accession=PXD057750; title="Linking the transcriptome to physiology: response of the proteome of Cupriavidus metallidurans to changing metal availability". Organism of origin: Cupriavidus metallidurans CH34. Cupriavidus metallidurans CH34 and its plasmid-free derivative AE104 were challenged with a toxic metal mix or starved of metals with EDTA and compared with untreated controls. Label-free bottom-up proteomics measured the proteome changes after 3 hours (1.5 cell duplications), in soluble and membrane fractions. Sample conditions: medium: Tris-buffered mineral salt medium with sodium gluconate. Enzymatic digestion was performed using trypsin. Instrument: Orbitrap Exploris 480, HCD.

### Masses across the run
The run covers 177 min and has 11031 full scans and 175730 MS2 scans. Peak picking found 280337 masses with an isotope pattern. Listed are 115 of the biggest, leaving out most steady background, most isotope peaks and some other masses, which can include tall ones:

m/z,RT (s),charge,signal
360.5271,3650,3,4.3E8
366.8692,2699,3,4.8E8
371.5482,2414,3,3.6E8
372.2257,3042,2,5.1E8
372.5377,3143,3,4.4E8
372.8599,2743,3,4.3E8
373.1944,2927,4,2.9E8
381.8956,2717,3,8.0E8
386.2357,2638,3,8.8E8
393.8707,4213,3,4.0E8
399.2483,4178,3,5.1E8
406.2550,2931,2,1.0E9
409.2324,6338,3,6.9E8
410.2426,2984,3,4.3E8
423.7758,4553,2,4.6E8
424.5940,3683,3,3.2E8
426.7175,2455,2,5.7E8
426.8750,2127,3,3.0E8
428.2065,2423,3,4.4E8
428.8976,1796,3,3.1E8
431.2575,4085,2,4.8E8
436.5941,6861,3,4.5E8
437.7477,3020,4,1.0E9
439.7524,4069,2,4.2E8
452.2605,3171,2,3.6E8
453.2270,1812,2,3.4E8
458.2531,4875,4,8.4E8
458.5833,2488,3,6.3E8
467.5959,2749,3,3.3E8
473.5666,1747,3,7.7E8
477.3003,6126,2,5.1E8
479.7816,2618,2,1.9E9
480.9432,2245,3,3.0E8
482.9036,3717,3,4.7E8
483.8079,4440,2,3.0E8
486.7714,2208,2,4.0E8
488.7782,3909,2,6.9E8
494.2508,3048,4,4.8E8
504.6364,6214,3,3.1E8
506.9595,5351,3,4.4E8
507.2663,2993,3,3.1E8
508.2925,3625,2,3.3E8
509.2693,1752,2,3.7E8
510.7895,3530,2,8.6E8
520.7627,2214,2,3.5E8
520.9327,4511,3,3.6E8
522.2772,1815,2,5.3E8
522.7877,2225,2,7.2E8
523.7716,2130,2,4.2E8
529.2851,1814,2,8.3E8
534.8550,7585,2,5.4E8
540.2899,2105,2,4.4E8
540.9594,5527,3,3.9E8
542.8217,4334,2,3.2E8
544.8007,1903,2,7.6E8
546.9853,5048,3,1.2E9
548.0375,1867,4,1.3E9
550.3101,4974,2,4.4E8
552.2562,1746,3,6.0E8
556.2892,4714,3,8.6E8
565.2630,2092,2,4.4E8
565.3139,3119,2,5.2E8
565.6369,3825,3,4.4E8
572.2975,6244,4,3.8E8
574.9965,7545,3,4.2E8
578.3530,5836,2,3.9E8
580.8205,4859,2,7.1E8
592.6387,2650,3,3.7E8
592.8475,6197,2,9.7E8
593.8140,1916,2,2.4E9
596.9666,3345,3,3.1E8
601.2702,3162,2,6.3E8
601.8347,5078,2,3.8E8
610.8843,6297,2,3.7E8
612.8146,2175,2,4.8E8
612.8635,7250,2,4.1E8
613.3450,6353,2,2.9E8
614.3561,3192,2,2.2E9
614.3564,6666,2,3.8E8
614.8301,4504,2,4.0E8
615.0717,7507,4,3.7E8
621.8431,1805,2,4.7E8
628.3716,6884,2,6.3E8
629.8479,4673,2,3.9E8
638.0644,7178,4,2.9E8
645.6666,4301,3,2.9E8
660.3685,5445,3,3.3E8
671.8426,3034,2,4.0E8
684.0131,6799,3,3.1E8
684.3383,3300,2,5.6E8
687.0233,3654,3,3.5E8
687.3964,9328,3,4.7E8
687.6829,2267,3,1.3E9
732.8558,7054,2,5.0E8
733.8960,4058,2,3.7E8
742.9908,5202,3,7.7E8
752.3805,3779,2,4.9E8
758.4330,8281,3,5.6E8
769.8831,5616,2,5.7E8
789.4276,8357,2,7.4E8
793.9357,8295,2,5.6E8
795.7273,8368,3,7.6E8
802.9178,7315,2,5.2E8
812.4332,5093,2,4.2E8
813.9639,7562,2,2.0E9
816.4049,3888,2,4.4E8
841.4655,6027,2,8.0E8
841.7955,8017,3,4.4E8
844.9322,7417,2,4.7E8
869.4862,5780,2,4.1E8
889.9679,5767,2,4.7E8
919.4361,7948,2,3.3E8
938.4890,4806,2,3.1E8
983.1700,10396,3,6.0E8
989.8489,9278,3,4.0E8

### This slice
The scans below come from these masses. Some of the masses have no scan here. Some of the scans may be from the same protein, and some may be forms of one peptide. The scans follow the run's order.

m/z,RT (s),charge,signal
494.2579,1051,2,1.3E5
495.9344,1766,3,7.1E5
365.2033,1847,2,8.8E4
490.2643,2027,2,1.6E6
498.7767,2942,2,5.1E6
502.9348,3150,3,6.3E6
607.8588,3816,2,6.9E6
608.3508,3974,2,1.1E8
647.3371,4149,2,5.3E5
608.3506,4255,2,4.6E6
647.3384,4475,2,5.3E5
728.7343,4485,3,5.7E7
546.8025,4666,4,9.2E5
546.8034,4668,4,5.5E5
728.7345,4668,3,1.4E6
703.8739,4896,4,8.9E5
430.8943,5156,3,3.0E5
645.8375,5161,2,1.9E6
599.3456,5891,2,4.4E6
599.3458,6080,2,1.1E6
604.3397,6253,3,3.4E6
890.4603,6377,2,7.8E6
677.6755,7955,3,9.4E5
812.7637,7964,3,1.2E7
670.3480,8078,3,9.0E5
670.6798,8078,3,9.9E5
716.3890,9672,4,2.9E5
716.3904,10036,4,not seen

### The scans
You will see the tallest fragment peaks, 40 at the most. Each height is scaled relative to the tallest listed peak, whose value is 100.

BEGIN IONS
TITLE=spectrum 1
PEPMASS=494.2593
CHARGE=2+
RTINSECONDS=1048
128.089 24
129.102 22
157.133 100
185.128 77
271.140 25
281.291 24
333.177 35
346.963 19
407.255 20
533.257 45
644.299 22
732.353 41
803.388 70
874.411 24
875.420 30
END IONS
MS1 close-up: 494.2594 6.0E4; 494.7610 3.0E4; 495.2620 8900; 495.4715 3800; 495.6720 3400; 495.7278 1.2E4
Sequence: LAAAQAEGEK (almost certain, 99%)
Source protein: Large ribosomal subunit protein bL9 (rplI, Q1LLX1)
Fragment annotation: 157.13 (a2) | 185.13 (b2) | 803.39 (y8) | 533.26 (y5) | 732.35 (y7) | 333.18 (y3) | 271.14 (internal AAQ) | 129.10 (y1-H2O)

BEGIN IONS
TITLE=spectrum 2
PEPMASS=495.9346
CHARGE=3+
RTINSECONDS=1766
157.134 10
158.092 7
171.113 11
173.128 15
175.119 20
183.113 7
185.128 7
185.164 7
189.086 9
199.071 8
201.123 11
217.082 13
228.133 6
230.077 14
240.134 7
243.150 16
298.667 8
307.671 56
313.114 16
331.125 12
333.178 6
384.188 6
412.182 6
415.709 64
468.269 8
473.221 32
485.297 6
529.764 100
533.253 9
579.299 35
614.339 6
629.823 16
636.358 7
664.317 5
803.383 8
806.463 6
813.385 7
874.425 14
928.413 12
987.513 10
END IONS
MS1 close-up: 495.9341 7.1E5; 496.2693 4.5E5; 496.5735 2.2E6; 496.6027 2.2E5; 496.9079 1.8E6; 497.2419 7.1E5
Against scan 1, the neutral mass is about 498.28 Da heavier. Recurring here: scan 1's y3, y5 and y8.
Sequence: VAAEKLAAAQAEGEK (highly likely, 90%)
Source protein: Large ribosomal subunit protein bL9 (rplI, Q1LLX1)
Fragment annotation: 874.43 (y9) | 171.11 (b2) | 987.51 (y10) | 533.25 (y5) | 803.38 (y8) | 468.27 (b10-H2O 2+) | 333.18 (y3)
Probable second peptide in the scan: GGDTVIDTDEGPRR [z=3] - 175.12 (y1) | 230.08 (b3) | 331.13 (b4) | 485.30 (y4) | 614.34 (y5)

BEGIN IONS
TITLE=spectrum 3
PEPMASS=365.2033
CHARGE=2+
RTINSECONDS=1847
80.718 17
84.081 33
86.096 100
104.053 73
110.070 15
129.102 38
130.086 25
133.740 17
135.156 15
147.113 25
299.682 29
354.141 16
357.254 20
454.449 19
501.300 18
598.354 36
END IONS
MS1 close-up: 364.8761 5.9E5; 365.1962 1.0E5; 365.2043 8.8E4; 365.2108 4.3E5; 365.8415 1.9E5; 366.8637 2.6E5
Sequence: MPSGPLK (more likely than not, 80%); alternatively none of these (less likely, 20%)
Source protein: Large ribosomal subunit protein bL9 (rplI, Q1LLX1), if the peptide is right
Fragment annotation: 86.10 (imm L/I) | 104.05 (imm M) | 129.10 (y1-H2O) | 598.35 (y6) | 84.08 (imm K-NH3) | 299.68 (y6 2+) | 147.11 (y1) | 130.09 (y1-NH3) | 357.25 (y3) | 501.30 (y5)

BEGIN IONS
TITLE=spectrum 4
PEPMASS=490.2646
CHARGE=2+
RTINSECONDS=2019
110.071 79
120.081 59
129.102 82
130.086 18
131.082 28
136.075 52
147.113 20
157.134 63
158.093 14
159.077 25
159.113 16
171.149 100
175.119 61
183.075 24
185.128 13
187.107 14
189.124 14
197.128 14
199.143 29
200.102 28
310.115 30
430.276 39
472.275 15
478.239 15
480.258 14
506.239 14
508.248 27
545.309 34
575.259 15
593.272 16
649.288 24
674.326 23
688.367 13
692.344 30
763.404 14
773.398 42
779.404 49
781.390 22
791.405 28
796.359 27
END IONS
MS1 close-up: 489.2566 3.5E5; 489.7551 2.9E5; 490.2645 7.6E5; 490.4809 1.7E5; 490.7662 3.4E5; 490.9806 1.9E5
Sequence: VVGDHPVSVA (less likely, 30%); alternatively none of these (more likely than not, 70%)
Source protein: Large ribosomal subunit protein bL9 (rplI, Q1LLX1), if the peptide is right
Fragment annotation: 171.15 (a2) | 110.07 (imm H) | 773.40 (b8-H2O) | 310.12 (internal GDH) | 199.14 (b2) | 791.41 (b8) | 508.25 (b5) | 781.39 (y8) | 472.28 (y5) | 763.40 (a8) | 189.12 (y2) | 480.26 (a5)

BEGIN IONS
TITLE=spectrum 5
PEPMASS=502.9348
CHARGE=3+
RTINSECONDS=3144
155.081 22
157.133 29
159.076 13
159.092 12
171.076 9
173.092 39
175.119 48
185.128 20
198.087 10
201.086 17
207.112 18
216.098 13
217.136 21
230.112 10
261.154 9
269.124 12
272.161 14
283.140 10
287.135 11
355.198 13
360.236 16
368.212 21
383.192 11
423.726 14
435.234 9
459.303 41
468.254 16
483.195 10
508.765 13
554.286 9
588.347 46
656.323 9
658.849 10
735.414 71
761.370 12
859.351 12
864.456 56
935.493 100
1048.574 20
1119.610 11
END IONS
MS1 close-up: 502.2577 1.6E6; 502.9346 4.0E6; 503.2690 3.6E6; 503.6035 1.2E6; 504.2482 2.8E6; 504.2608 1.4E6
Sequence: ATQSAIAEFEVK[Carbamidomethyl]R (highly likely, 90%)
Source protein: Large ribosomal subunit protein bL9 (rplI, Q1LLX1)
Fragment annotation: 935.49 (y7) | 735.41 (y5) | 864.46 (y6) | 175.12 (y1) | 588.35 (y4) | 459.30 (y3) | 173.09 (b2) | 157.13 (internal AI-CO) | 155.08 (b2-H2O) | 368.21 (y5 2+) | 1048.57 (y8) | 185.13 (internal AI) | 201.09 (internal AE) | 468.25 (y7 2+) | 360.24 (y2) | 272.16 (internal SAI) | 423.73 (y6-H2O 2+) | 216.10 (internal QS) | 159.08 (internal SA) | 269.12 (internal QSA-H2O) | 1119.61 (y9) | 287.14 (internal QSA) | 198.09 (internal QS-H2O) | 230.11 (internal TQ) | 658.85 (y11-H2O 2+) | 283.14 (b3-H2O)

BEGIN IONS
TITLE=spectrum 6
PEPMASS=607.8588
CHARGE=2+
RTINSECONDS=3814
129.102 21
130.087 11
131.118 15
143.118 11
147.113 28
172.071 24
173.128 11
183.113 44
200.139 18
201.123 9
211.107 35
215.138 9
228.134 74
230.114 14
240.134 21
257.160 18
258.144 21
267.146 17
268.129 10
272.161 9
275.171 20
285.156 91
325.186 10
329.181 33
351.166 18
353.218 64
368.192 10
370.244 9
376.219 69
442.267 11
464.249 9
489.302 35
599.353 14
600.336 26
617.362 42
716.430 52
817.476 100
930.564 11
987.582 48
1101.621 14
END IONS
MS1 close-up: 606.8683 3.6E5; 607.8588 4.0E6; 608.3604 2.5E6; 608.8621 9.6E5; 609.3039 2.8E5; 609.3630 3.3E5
Sequence: LNGLTVQITQK (almost certain, 99%)
Source protein: Large ribosomal subunit protein bL9 (rplI, Q1LLX1)
Fragment annotation: 817.48 (y7) | 285.16 (b3) | 228.13 (b2) | 376.22 (y3) | 716.43 (y6) | 987.58 (y9) | 183.11 (internal TV-H2O) | 617.36 (y5) | 211.11 (b2-NH3) | 489.30 (y4) | 329.18 (internal TVQ) | 147.11 (y1) | 600.34 (y5-NH3) | 172.07 (internal NG) | 258.14 (y2-NH3) | 129.10 (y1-H2O) | 275.17 (y2) | 257.16 (a3) | 200.14 (a2) | 267.15 (b3-H2O) | 1101.62 (y10) | 230.11 (internal TQ) | 442.27 (internal LTVQ) | 173.13 (internal TV-CO) | 930.56 (y8) | 130.09 (y1-NH3) | 268.13 (b3-NH3) | 215.14 (internal LT) | 201.12 (internal TV) | 272.16 (internal GLT)

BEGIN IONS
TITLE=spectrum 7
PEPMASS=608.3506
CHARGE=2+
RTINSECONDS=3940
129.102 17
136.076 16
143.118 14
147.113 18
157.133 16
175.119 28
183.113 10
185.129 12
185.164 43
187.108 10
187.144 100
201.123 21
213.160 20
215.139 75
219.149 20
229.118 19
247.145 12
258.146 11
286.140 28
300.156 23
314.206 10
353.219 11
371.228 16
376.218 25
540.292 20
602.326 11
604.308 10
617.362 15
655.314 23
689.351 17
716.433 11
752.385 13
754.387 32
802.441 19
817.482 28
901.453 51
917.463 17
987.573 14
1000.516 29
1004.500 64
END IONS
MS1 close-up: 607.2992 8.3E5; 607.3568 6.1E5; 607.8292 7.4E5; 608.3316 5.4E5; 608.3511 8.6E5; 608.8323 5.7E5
Compared with scan 6, the neutral mass is about 0.98 Da heavier. Recurring here: that scan's y1, y3, y5, y6, y7 and y9. Shifted by that mass: that scan's b2 to 229.12, b3 to 286.14.
Sequence: LN[Deamidated]GLTVQITQK (almost certain, 98%)
Source protein: Large ribosomal subunit protein bL9 (rplI, Q1LLX1)
Fragment annotation: 286.14 (b3) | 817.48 (y7) | 376.22 (y3) | 201.12 (a2) | 229.12 (b2) | 147.11 (y1) | 129.10 (y1-H2O) | 371.23 (internal GLTV) | 617.36 (y5) | 987.57 (y9) | 716.43 (y6) | 258.15 (a3) | 314.21 (internal LTV)

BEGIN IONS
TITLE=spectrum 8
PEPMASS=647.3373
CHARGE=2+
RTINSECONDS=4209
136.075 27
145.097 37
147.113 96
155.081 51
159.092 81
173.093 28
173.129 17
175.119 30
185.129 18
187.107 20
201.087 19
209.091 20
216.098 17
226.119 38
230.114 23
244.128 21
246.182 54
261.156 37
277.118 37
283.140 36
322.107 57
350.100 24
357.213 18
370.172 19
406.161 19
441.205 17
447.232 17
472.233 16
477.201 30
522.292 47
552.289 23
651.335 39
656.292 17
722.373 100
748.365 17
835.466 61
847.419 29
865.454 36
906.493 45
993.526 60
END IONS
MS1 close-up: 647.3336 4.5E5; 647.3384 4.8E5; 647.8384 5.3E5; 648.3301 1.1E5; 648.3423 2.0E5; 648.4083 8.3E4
Relative to scan 5, this peptide measures about 213.12 Da lighter. The peaks in common include that scan's b2. Shifted by that mass: scan 5's y2 to 147.11 (y1 here), y3 to 246.18 (y2 here), y5 to 522.29 (y4 here), y6 to 651.34 (y5 here), y7 to 722.37 (y6 here).
Sequence: ATQSAIAEFEVK (almost certain, 99%)
Source protein: Large ribosomal subunit protein bL9 (rplI, Q1LLX1)
Fragment annotation: 722.37 (y6) | 147.11 (y1) | 993.53 (y9) | 246.18 (y2) | 155.08 (b2-H2O) | 522.29 (y4) | 906.49 (y8) | 651.34 (y5) | 145.10 (a2) | 277.12 (internal EF) | 283.14 (b3-H2O) | 477.20 (internal AEFE) | 173.09 (b2) | 552.29 (y10-H2O 2+) | 230.11 (internal TQ) | 406.16 (internal EFE) | 370.17 (b4-H2O) | 201.09 (internal AE) | 357.21 (y3-H2O) | 185.13 (internal AI) | 216.10 (internal QS) | 441.21 (b5-H2O)

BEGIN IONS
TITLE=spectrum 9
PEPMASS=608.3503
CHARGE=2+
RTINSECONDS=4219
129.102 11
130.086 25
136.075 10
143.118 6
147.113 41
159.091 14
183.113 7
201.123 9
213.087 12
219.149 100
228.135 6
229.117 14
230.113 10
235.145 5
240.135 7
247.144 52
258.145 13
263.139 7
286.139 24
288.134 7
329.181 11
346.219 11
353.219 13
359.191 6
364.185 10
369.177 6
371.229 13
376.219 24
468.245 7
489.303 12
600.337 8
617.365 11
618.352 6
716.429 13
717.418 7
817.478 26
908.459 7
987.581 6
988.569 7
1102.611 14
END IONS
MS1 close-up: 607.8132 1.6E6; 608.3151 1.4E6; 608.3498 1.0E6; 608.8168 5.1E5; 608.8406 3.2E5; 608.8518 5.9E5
Same precursor as scan 7, but 5 min later. The peaks in common include that scan's b2, b3, y1, y3, y5, y6, y7 and y9.
Sequence: LN[Deamidated]GLTVQITQK (almost certain, 99%)
Source protein: Large ribosomal subunit protein bL9 (rplI, Q1LLX1)
Fragment annotation: 147.11 (y1) | 817.48 (y7) | 130.09 (y1-NH3) | 286.14 (b3) | 376.22 (y3) | 1102.61 (y10) | 229.12 (b2) | 371.23 (internal GLTV) | 258.15 (a3) | 716.43 (y6) | 489.30 (y4) | 129.10 (y1-H2O) | 329.18 (internal TVQ) | 617.37 (y5) | 230.11 (internal TQ) | 201.12 (a2) | 600.34 (y5-NH3) | 987.58 (y9) | 228.14 (internal VQ) | 359.19 (y3-NH3)

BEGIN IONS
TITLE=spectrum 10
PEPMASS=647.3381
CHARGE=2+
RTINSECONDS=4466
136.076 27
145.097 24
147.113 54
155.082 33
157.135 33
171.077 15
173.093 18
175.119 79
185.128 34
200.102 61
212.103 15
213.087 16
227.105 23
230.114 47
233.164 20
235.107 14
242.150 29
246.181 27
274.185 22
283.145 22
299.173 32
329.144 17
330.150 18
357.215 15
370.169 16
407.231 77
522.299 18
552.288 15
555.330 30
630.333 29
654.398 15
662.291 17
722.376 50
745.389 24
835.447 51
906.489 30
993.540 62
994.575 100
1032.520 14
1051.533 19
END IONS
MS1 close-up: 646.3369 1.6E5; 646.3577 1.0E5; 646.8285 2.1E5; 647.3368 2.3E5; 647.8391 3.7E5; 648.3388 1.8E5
Same precursor as scan 8, but 4 min later. Recurring here: scan 8's b2, y1, y2, y4, y6, y8 and y9.
Sequence: ATQSAIAEFEVK (almost certain, 99%)
Source protein: Large ribosomal subunit protein bL9 (rplI, Q1LLX1)
Fragment annotation: 993.54 (y9) | 147.11 (y1) | 835.45 (y7) | 722.38 (y6) | 155.08 (b2-H2O) | 906.49 (y8) | 246.18 (y2) | 145.10 (a2) | 283.15 (b3-H2O) | 173.09 (b2) | 522.30 (y4) | 370.17 (b4-H2O) | 552.29 (y10-H2O 2+) | 357.22 (y3-H2O)

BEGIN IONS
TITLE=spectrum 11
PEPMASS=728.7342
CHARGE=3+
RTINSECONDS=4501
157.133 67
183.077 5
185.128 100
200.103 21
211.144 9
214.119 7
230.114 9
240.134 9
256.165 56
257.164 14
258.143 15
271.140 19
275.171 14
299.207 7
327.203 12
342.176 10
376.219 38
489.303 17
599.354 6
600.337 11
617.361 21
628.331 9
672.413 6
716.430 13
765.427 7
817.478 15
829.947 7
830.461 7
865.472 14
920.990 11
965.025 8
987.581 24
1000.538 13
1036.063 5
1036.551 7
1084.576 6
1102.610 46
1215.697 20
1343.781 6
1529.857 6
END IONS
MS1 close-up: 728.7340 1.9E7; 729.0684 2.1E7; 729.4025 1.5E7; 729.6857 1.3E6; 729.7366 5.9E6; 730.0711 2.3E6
Relative to scan 7, the neutral mass is about 968.49 Da heavier. Shared peaks include that scan's y3, y5, y6, y7 and y9.
Sequence: LAAAQAEGEKLN[Deamidated]GLTVQITQK (almost certain, 99%)
Source protein: Large ribosomal subunit protein bL9 (rplI, Q1LLX1)
Fragment annotation: 185.13 (b2) | 157.13 (a2) | 256.17 (b3) | 1102.61 (y10) | 376.22 (y3) | 987.58 (y9) | 617.36 (y5) | 200.10 (internal AQ) | 1215.70 (y11) | 271.14 (internal AAQ) | 489.30 (y4) | 817.48 (y7) | 258.14 (y2-NH3) | 865.47 (y16 2+) | 275.17 (y2) | 1000.54 (y19 2+) | 716.43 (y6) | 327.20 (b4) | 920.99 (y17-NH3 2+) | 600.34 (y5-NH3) | 342.18 (internal AAAQ) | 230.11 (internal TQ) | 965.03 (y18 2+) | 829.95 (y15 2+) | 765.43 (y14 2+) | 299.21 (a4) | 214.12 (internal AAA) | 1343.78 (y12) | 1529.86 (y14) | 599.35 (y5-H2O) | 1036.06 (y20 2+)

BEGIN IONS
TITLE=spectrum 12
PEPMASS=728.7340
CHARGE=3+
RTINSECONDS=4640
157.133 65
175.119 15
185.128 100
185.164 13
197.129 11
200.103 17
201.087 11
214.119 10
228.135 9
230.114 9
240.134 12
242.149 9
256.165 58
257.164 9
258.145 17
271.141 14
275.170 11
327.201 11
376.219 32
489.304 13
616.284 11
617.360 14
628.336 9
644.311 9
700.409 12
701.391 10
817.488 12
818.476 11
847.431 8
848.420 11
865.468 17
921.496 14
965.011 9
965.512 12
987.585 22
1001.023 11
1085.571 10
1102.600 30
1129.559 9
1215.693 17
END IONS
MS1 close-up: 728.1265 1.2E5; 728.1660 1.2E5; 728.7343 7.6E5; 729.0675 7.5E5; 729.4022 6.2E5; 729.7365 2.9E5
The same precursor as scan 11, but 2 min later. Recurring here: that scan's y4, y5, y7, y9, y10, y11, y16 2+ and y18 2+.
Sequence: LAAAQAEGEKLN[Deamidated]GLTVQITQK (almost certain, 99%)
Source protein: Large ribosomal subunit protein bL9 (rplI, Q1LLX1)
Fragment annotation: 185.13 (b2) | 157.13 (a2) | 256.17 (b3) | 376.22 (y3) | 1102.60 (y10) | 987.59 (y9) | 1215.69 (y11) | 865.47 (y16 2+) | 258.15 (y2-NH3) | 200.10 (internal AQ) | 271.14 (internal AAQ) | 617.36 (y5) | 489.30 (y4) | 965.51 (y18 2+ 13C) | 817.49 (y7) | 201.09 (internal AE) | 327.20 (b4) | 275.17 (y2) | 1085.57 (y10-NH3) | 214.12 (internal AAA) | 230.11 (internal TQ) | 242.15 (internal QI) | 228.14 (internal VQ) | 965.01 (y18 2+)

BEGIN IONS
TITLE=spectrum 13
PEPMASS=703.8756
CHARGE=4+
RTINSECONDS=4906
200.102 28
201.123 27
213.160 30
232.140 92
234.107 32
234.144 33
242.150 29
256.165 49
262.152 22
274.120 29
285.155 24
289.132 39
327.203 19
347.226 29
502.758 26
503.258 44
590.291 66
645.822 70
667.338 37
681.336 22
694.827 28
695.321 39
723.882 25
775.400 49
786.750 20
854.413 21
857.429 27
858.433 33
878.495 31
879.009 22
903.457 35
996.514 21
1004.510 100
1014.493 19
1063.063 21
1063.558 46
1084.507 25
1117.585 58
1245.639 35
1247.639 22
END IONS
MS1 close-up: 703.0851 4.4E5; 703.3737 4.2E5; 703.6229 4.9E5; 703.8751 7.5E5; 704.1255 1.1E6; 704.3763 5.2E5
Sequence: LAAAQAEGEKLNGLTVQITQK[Carboxymethyl]SGVDGR (less likely, 35%); alternatively none of these (more likely than not, 65%)
Source protein: Large ribosomal subunit protein bL9 (rplI, Q1LLX1), if the peptide is right
Fragment annotation: 232.14 (y2) | 590.29 (y6) | 256.17 (b3) | 503.26 (y5) | 723.88 (y13 2+) | 285.16 (internal LNG) | 786.75 (y22 3+) | 327.20 (b4)

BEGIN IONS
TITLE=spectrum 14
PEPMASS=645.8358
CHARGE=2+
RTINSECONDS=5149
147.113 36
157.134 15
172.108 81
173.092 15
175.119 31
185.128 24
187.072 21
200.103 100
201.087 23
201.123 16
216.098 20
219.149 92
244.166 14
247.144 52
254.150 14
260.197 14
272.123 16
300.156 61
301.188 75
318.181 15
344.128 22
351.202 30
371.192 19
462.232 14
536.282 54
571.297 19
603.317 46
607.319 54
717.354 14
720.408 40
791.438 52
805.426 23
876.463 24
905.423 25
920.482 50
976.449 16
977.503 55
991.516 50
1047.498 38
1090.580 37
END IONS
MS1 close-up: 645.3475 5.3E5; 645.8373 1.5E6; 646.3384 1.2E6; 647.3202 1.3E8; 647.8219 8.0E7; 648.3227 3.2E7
Sequence: ADIAEALAGQGFK (almost certain, 99%)
Source protein: Large ribosomal subunit protein bL9 (rplI, Q1LLX1)
Fragment annotation: 300.16 (b3) | 536.28 (y5) | 607.32 (y6) | 791.44 (y8) | 991.52 (y10) | 920.48 (y9) | 720.41 (y7) | 147.11 (y1) | 351.20 (y3) | 187.07 (b2) | 371.19 (b4) | 272.12 (internal AEA) | 462.23 (y4-NH3)

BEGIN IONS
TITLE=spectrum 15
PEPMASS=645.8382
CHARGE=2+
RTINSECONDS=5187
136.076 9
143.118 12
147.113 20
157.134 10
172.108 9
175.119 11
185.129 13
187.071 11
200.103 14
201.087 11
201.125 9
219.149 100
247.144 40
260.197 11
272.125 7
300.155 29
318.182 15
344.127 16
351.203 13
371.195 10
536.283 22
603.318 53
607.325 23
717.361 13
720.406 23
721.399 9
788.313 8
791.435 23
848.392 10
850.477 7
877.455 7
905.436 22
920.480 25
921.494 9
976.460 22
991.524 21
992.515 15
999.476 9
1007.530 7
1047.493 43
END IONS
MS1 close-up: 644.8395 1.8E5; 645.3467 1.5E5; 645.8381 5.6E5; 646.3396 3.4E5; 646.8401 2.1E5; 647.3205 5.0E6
The same precursor as scan 14. The peaks in common include scan 14's y1, y3, y5, y6, y7, y8, y9 and y10.
Sequence: ADIAEALAGQGFK (almost certain, 99%)
Source protein: Large ribosomal subunit protein bL9 (rplI, Q1LLX1)
Fragment annotation: 300.16 (b3) | 920.48 (y9) | 607.33 (y6) | 791.44 (y8) | 720.41 (y7) | 536.28 (y5) | 991.52 (y10) | 147.11 (y1) | 351.20 (y3) | 187.07 (b2) | 371.20 (b4) | 272.13 (internal AEA)

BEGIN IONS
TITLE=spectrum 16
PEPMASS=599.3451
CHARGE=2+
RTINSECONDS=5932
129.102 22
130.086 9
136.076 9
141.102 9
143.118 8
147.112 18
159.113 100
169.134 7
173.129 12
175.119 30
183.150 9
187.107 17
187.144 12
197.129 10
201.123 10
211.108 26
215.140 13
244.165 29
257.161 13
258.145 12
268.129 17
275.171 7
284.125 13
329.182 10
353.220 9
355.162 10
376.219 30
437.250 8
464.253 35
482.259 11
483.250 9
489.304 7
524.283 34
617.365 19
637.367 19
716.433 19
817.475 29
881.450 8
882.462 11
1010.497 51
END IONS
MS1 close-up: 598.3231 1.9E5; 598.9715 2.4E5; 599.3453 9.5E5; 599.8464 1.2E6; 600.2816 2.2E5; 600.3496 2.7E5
Against scan 6, the neutral mass is about 17.03 Da lighter. The peaks in common include scan 6's y1, y2, y3, y4, y5, y6 and y7. Moved by the same mass: that scan's b2 to 211.11, b3 to 268.13.
Sequence: LN[Ammonia-loss]GLTVQITQK (more likely than not, 75%); alternatively none of these (less likely, 25%)
Source protein: Large ribosomal subunit protein bL9 (rplI, Q1LLX1), if the peptide is right
Fragment annotation: 464.25 (b5-H2O) | 376.22 (y3) | 817.48 (y7) | 211.11 (b2) | 129.10 (y1-H2O) | 617.37 (y5) | 716.43 (y6) | 147.11 (y1) | 268.13 (b3) | 257.16 (y2-H2O) | 258.15 (y2-NH3) | 482.26 (b5) | 329.18 (internal TVQ) | 130.09 (y1-NH3) | 489.30 (y4) | 275.17 (y2)

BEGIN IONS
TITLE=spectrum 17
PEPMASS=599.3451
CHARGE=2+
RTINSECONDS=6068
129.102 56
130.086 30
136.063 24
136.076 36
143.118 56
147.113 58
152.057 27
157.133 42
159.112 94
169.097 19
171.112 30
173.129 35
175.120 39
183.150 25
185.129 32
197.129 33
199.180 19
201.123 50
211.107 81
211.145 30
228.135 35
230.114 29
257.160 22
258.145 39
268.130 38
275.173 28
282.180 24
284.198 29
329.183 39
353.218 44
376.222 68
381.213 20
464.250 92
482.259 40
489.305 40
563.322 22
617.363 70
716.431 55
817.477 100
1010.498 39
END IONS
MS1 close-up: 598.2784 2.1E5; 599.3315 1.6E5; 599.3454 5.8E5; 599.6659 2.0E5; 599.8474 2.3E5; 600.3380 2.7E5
Compared with scan 6, the neutral mass is about 17.03 Da lighter. Recurring here: that scan's y1, y2, y3, y4, y5, y6 and y7. Shifted by that mass: that scan's b2 to 211.11, b3 to 268.13.
Sequence: LN[Ammonia-loss]GLTVQITQK (more likely than not, 65%); alternatively none of these (less likely, 35%)
Source protein: Large ribosomal subunit protein bL9 (rplI, Q1LLX1), if the peptide is right
Fragment annotation: 817.48 (y7) | 464.25 (b5-H2O) | 211.11 (b2) | 617.36 (y5) | 376.22 (y3) | 147.11 (y1) | 143.12 (internal GL-CO) | 129.10 (y1-H2O) | 716.43 (y6) | 201.12 (internal TV) | 353.22 (a4) | 482.26 (b5) | 489.31 (y4) | 258.15 (y2-NH3) | 329.18 (internal TVQ) | 268.13 (b3) | 173.13 (internal TV-CO) | 228.14 (internal VQ) | 171.11 (internal GL) | 130.09 (y1-NH3) | 230.11 (internal TQ) | 275.17 (y2) | 563.32 (b6-H2O) | 257.16 (y2-H2O) | 381.21 (b4)

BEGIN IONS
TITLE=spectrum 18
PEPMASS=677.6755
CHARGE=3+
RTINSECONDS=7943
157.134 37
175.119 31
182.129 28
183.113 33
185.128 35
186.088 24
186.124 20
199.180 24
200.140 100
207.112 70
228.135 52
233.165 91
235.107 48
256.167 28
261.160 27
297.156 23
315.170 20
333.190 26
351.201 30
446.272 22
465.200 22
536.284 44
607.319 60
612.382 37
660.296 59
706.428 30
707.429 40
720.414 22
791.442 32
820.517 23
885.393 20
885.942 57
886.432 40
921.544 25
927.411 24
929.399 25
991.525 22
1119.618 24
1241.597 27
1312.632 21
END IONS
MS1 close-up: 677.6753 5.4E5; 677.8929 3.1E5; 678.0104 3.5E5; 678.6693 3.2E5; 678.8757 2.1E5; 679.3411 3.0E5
Against scan 15, the neutral mass is about 740.34 Da heavier. The peaks in common include that scan's y3, y5, y6, y7, y8 and y10. Moved by the same mass: that scan's b2 to 927.41 (b9 here).
Sequence: LFGSVTNADIAEALAGQGFK plus a sodium ion in place of a proton (+21.982 Da), site not determined (highly likely, 90%)
Source protein: Large ribosomal subunit protein bL9 (rplI, Q1LLX1)
Fragment annotation: 233.17 (a2) | 607.32 (y6) | 885.94 (y18 2+) | 536.28 (y5) | 791.44 (y8) | 351.20 (y3) | 256.17 (internal ALA) | 1241.60 (y12) | 261.16 (b2) | 333.19 (y3-H2O) | 927.41 (b9) | 991.53 (y10) | 720.41 (y7) | 1312.63 (y13)

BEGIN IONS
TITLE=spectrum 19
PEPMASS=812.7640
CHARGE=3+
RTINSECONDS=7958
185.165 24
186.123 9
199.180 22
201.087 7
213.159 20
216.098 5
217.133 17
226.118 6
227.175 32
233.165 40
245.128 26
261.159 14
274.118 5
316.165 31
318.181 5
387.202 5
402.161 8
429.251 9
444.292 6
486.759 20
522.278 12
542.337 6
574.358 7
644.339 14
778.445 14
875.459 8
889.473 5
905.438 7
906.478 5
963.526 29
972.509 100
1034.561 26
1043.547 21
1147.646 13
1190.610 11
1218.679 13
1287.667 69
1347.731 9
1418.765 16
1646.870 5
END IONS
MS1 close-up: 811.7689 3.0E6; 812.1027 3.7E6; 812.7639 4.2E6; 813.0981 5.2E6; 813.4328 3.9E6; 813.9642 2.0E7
Sequence: LFGSVTNADIAEALAGQGFK[Carbamidomethyl]LEK (about even, 60%); alternatively LFGSVTNADIAEALAGQGFKLEK[Carbamidomethyl] (less likely, 10%); alternatively none of these (less likely, 30%)
Source protein: Large ribosomal subunit protein bL9 (rplI, Q1LLX1), if the peptide is right
Fragment annotation for the first candidate: 233.17 (a2) | 963.53 (y8) | 1034.56 (y9) | 1418.77 (y13) | 261.16 (b2) | 778.45 (y6) | 1147.65 (y10) | 1218.68 (y11) | 1347.73 (y12) | 402.16 (internal TNAD) | 574.36 (y4) | 905.44 (b9) | 387.20 (b4-H2O) | 889.47 (y7-NH3) | 318.18 (b3) | 1646.87 (y15)

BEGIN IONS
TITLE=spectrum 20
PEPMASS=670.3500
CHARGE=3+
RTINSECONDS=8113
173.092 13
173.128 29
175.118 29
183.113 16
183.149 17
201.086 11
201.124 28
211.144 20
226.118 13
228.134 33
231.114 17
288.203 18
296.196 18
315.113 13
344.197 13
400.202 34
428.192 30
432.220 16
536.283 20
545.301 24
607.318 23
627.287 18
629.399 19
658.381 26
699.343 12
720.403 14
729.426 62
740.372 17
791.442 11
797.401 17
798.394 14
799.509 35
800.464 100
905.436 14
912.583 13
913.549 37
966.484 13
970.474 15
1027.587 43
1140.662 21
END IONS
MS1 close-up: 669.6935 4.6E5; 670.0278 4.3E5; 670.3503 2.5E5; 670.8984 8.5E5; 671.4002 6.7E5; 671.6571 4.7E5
Compared with scan 18, this peptide measures about 21.98 Da lighter. Recurring here: scan 18's y5, y6, y7 and y8. Moved by the same mass: scan 18's b9 to 905.44.
Sequence: LFGSVTNADIAEALAGQGFK (highly likely, 90%)
Source protein: Large ribosomal subunit protein bL9 (rplI, Q1LLX1)
Fragment annotation: 607.32 (y6) | 536.28 (y5) | 905.44 (b9) | 720.40 (y7) | 791.44 (y8)

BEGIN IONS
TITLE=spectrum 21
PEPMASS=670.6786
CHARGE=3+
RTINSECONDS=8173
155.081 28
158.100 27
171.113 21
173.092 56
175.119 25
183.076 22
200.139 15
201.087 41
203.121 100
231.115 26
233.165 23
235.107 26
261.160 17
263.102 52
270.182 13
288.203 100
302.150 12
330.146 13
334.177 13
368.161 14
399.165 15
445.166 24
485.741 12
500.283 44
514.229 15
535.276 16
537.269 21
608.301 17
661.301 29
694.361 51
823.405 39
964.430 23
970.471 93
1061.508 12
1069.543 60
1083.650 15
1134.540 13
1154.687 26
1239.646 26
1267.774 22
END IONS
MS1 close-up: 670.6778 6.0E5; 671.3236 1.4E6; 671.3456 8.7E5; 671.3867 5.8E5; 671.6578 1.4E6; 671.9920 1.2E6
Sequence: none found

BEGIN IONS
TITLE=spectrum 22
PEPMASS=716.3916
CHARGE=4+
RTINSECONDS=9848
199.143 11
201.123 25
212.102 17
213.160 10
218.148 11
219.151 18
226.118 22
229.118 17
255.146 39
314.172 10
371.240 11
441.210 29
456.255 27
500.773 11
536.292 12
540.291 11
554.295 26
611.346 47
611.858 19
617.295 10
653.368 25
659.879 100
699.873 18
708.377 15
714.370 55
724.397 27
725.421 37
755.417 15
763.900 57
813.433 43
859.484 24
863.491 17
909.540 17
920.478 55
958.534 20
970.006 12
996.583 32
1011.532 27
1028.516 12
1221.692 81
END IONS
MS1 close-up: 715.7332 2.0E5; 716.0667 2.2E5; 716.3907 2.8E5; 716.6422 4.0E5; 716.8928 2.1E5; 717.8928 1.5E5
Sequence: VVGDHPVSVALHTDVVVDVTVAVLGEHV (highly likely, 90%)
Source protein: Large ribosomal subunit protein bL9 (rplI, Q1LLX1)
Fragment annotation: 659.88 (y13-H2O 2+) | 763.90 (b15 2+) | 920.48 (b18 2+) | 714.37 (b14 2+) | 813.43 (b16 2+) | 255.15 (y2) | 441.21 (y4) | 724.40 (y7) | 1011.53 (b20-H2O 2+) | 554.30 (y5) | 653.37 (y6) | 201.12 (internal VT) | 212.10 (y4-H2O 2+) | 970.01 (b19 2+) | 536.29 (y5-H2O) | 199.14 (b2) | 213.16 (internal VL) | 314.17 (internal DVV)

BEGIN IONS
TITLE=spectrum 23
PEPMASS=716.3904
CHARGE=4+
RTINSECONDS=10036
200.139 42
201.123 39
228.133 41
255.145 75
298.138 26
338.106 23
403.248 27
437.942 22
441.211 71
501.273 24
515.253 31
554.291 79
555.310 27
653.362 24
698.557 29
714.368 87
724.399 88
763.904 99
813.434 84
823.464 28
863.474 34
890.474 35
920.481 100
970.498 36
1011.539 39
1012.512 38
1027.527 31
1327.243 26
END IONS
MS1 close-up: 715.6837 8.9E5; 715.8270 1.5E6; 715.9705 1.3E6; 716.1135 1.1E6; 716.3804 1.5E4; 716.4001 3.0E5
Same precursor as scan 22, but 3 min later. Recurring here: that scan's b15 2+, b16 2+, b18 2+, y2, y4, y5, y6 and y7.
Sequence: VVGDHPVSVALHTDVVVDVTVAVLGEHV (highly likely, 90%)
Source protein: Large ribosomal subunit protein bL9 (rplI, Q1LLX1)
Fragment annotation: 920.48 (b18 2+) | 763.90 (b15 2+) | 724.40 (y7) | 714.37 (b14 2+) | 813.43 (b16 2+) | 554.29 (y5) | 255.15 (y2) | 441.21 (y4) | 201.12 (internal VT) | 1011.54 (b20-H2O 2+) | 890.47 (b9) | 823.46 (y8) | 653.36 (y6)

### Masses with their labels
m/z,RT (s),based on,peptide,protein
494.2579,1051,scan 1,LAAAQAEGEK,rplI
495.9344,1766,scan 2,VAAEKLAAAQAEGEK,rplI
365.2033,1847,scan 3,MPSGPLK (uncertain),"rplI, if the peptide is right"
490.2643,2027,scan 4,VVGDHPVSVA (only a guess),"rplI, if the peptide is right"
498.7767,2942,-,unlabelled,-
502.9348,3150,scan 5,ATQSAIAEFEVK[Carbamidomethyl]R,rplI
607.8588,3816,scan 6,LNGLTVQITQK,rplI
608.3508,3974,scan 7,LN[Deamidated]GLTVQITQK,rplI
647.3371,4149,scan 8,ATQSAIAEFEVK,rplI
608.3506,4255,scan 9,LN[Deamidated]GLTVQITQK,rplI
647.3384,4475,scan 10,ATQSAIAEFEVK,rplI
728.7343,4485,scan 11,LAAAQAEGEKLN[Deamidated]GLTVQITQK,rplI
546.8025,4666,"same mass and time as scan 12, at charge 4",LAAAQAEGEKLN[Deamidated]GLTVQITQK,rplI
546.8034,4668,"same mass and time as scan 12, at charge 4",LAAAQAEGEKLN[Deamidated]GLTVQITQK,rplI
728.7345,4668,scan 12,LAAAQAEGEKLN[Deamidated]GLTVQITQK,rplI
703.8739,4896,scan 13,LAAAQAEGEKLNGLTVQITQK[Carboxymethyl]SGVDGR (only a guess),"rplI, if the peptide is right"
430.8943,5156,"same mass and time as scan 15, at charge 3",ADIAEALAGQGFK,rplI
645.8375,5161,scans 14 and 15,ADIAEALAGQGFK,rplI
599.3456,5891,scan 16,LN[Ammonia-loss]GLTVQITQK (uncertain),"rplI, if the peptide is right"
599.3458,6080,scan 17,LN[Ammonia-loss]GLTVQITQK (uncertain),"rplI, if the peptide is right"
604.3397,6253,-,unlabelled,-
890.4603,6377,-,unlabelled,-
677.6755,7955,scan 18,LFGSVTNADIAEALAGQGFK + a sodium ion in place of a proton (+21.982 Da) (site open),rplI
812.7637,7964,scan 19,LFGSVTNADIAEALAGQGFK[Carbamidomethyl]LEK (uncertain),"rplI, if the peptide is right"
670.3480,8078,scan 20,LFGSVTNADIAEALAGQGFK,rplI
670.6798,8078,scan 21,unlabelled,-
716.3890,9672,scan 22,VVGDHPVSVALHTDVVVDVTVAVLGEHV,rplI
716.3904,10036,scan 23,VVGDHPVSVALHTDVVVDVTVAVLGEHV,rplI

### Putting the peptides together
- Scans 1, 2, 5, 6, 7, 8, 9, 10, 11, 12, 14, 15, 18, 20, 22 and 23: 9 peptides of Large ribosomal subunit protein bL9 (rplI, Q1LLX1). These scans cover residues 39-51, 57-82, 89-108 and 123-150 of its 150 residues. Scans 3, 4, 13, 16, 17 and 19 may belong here too.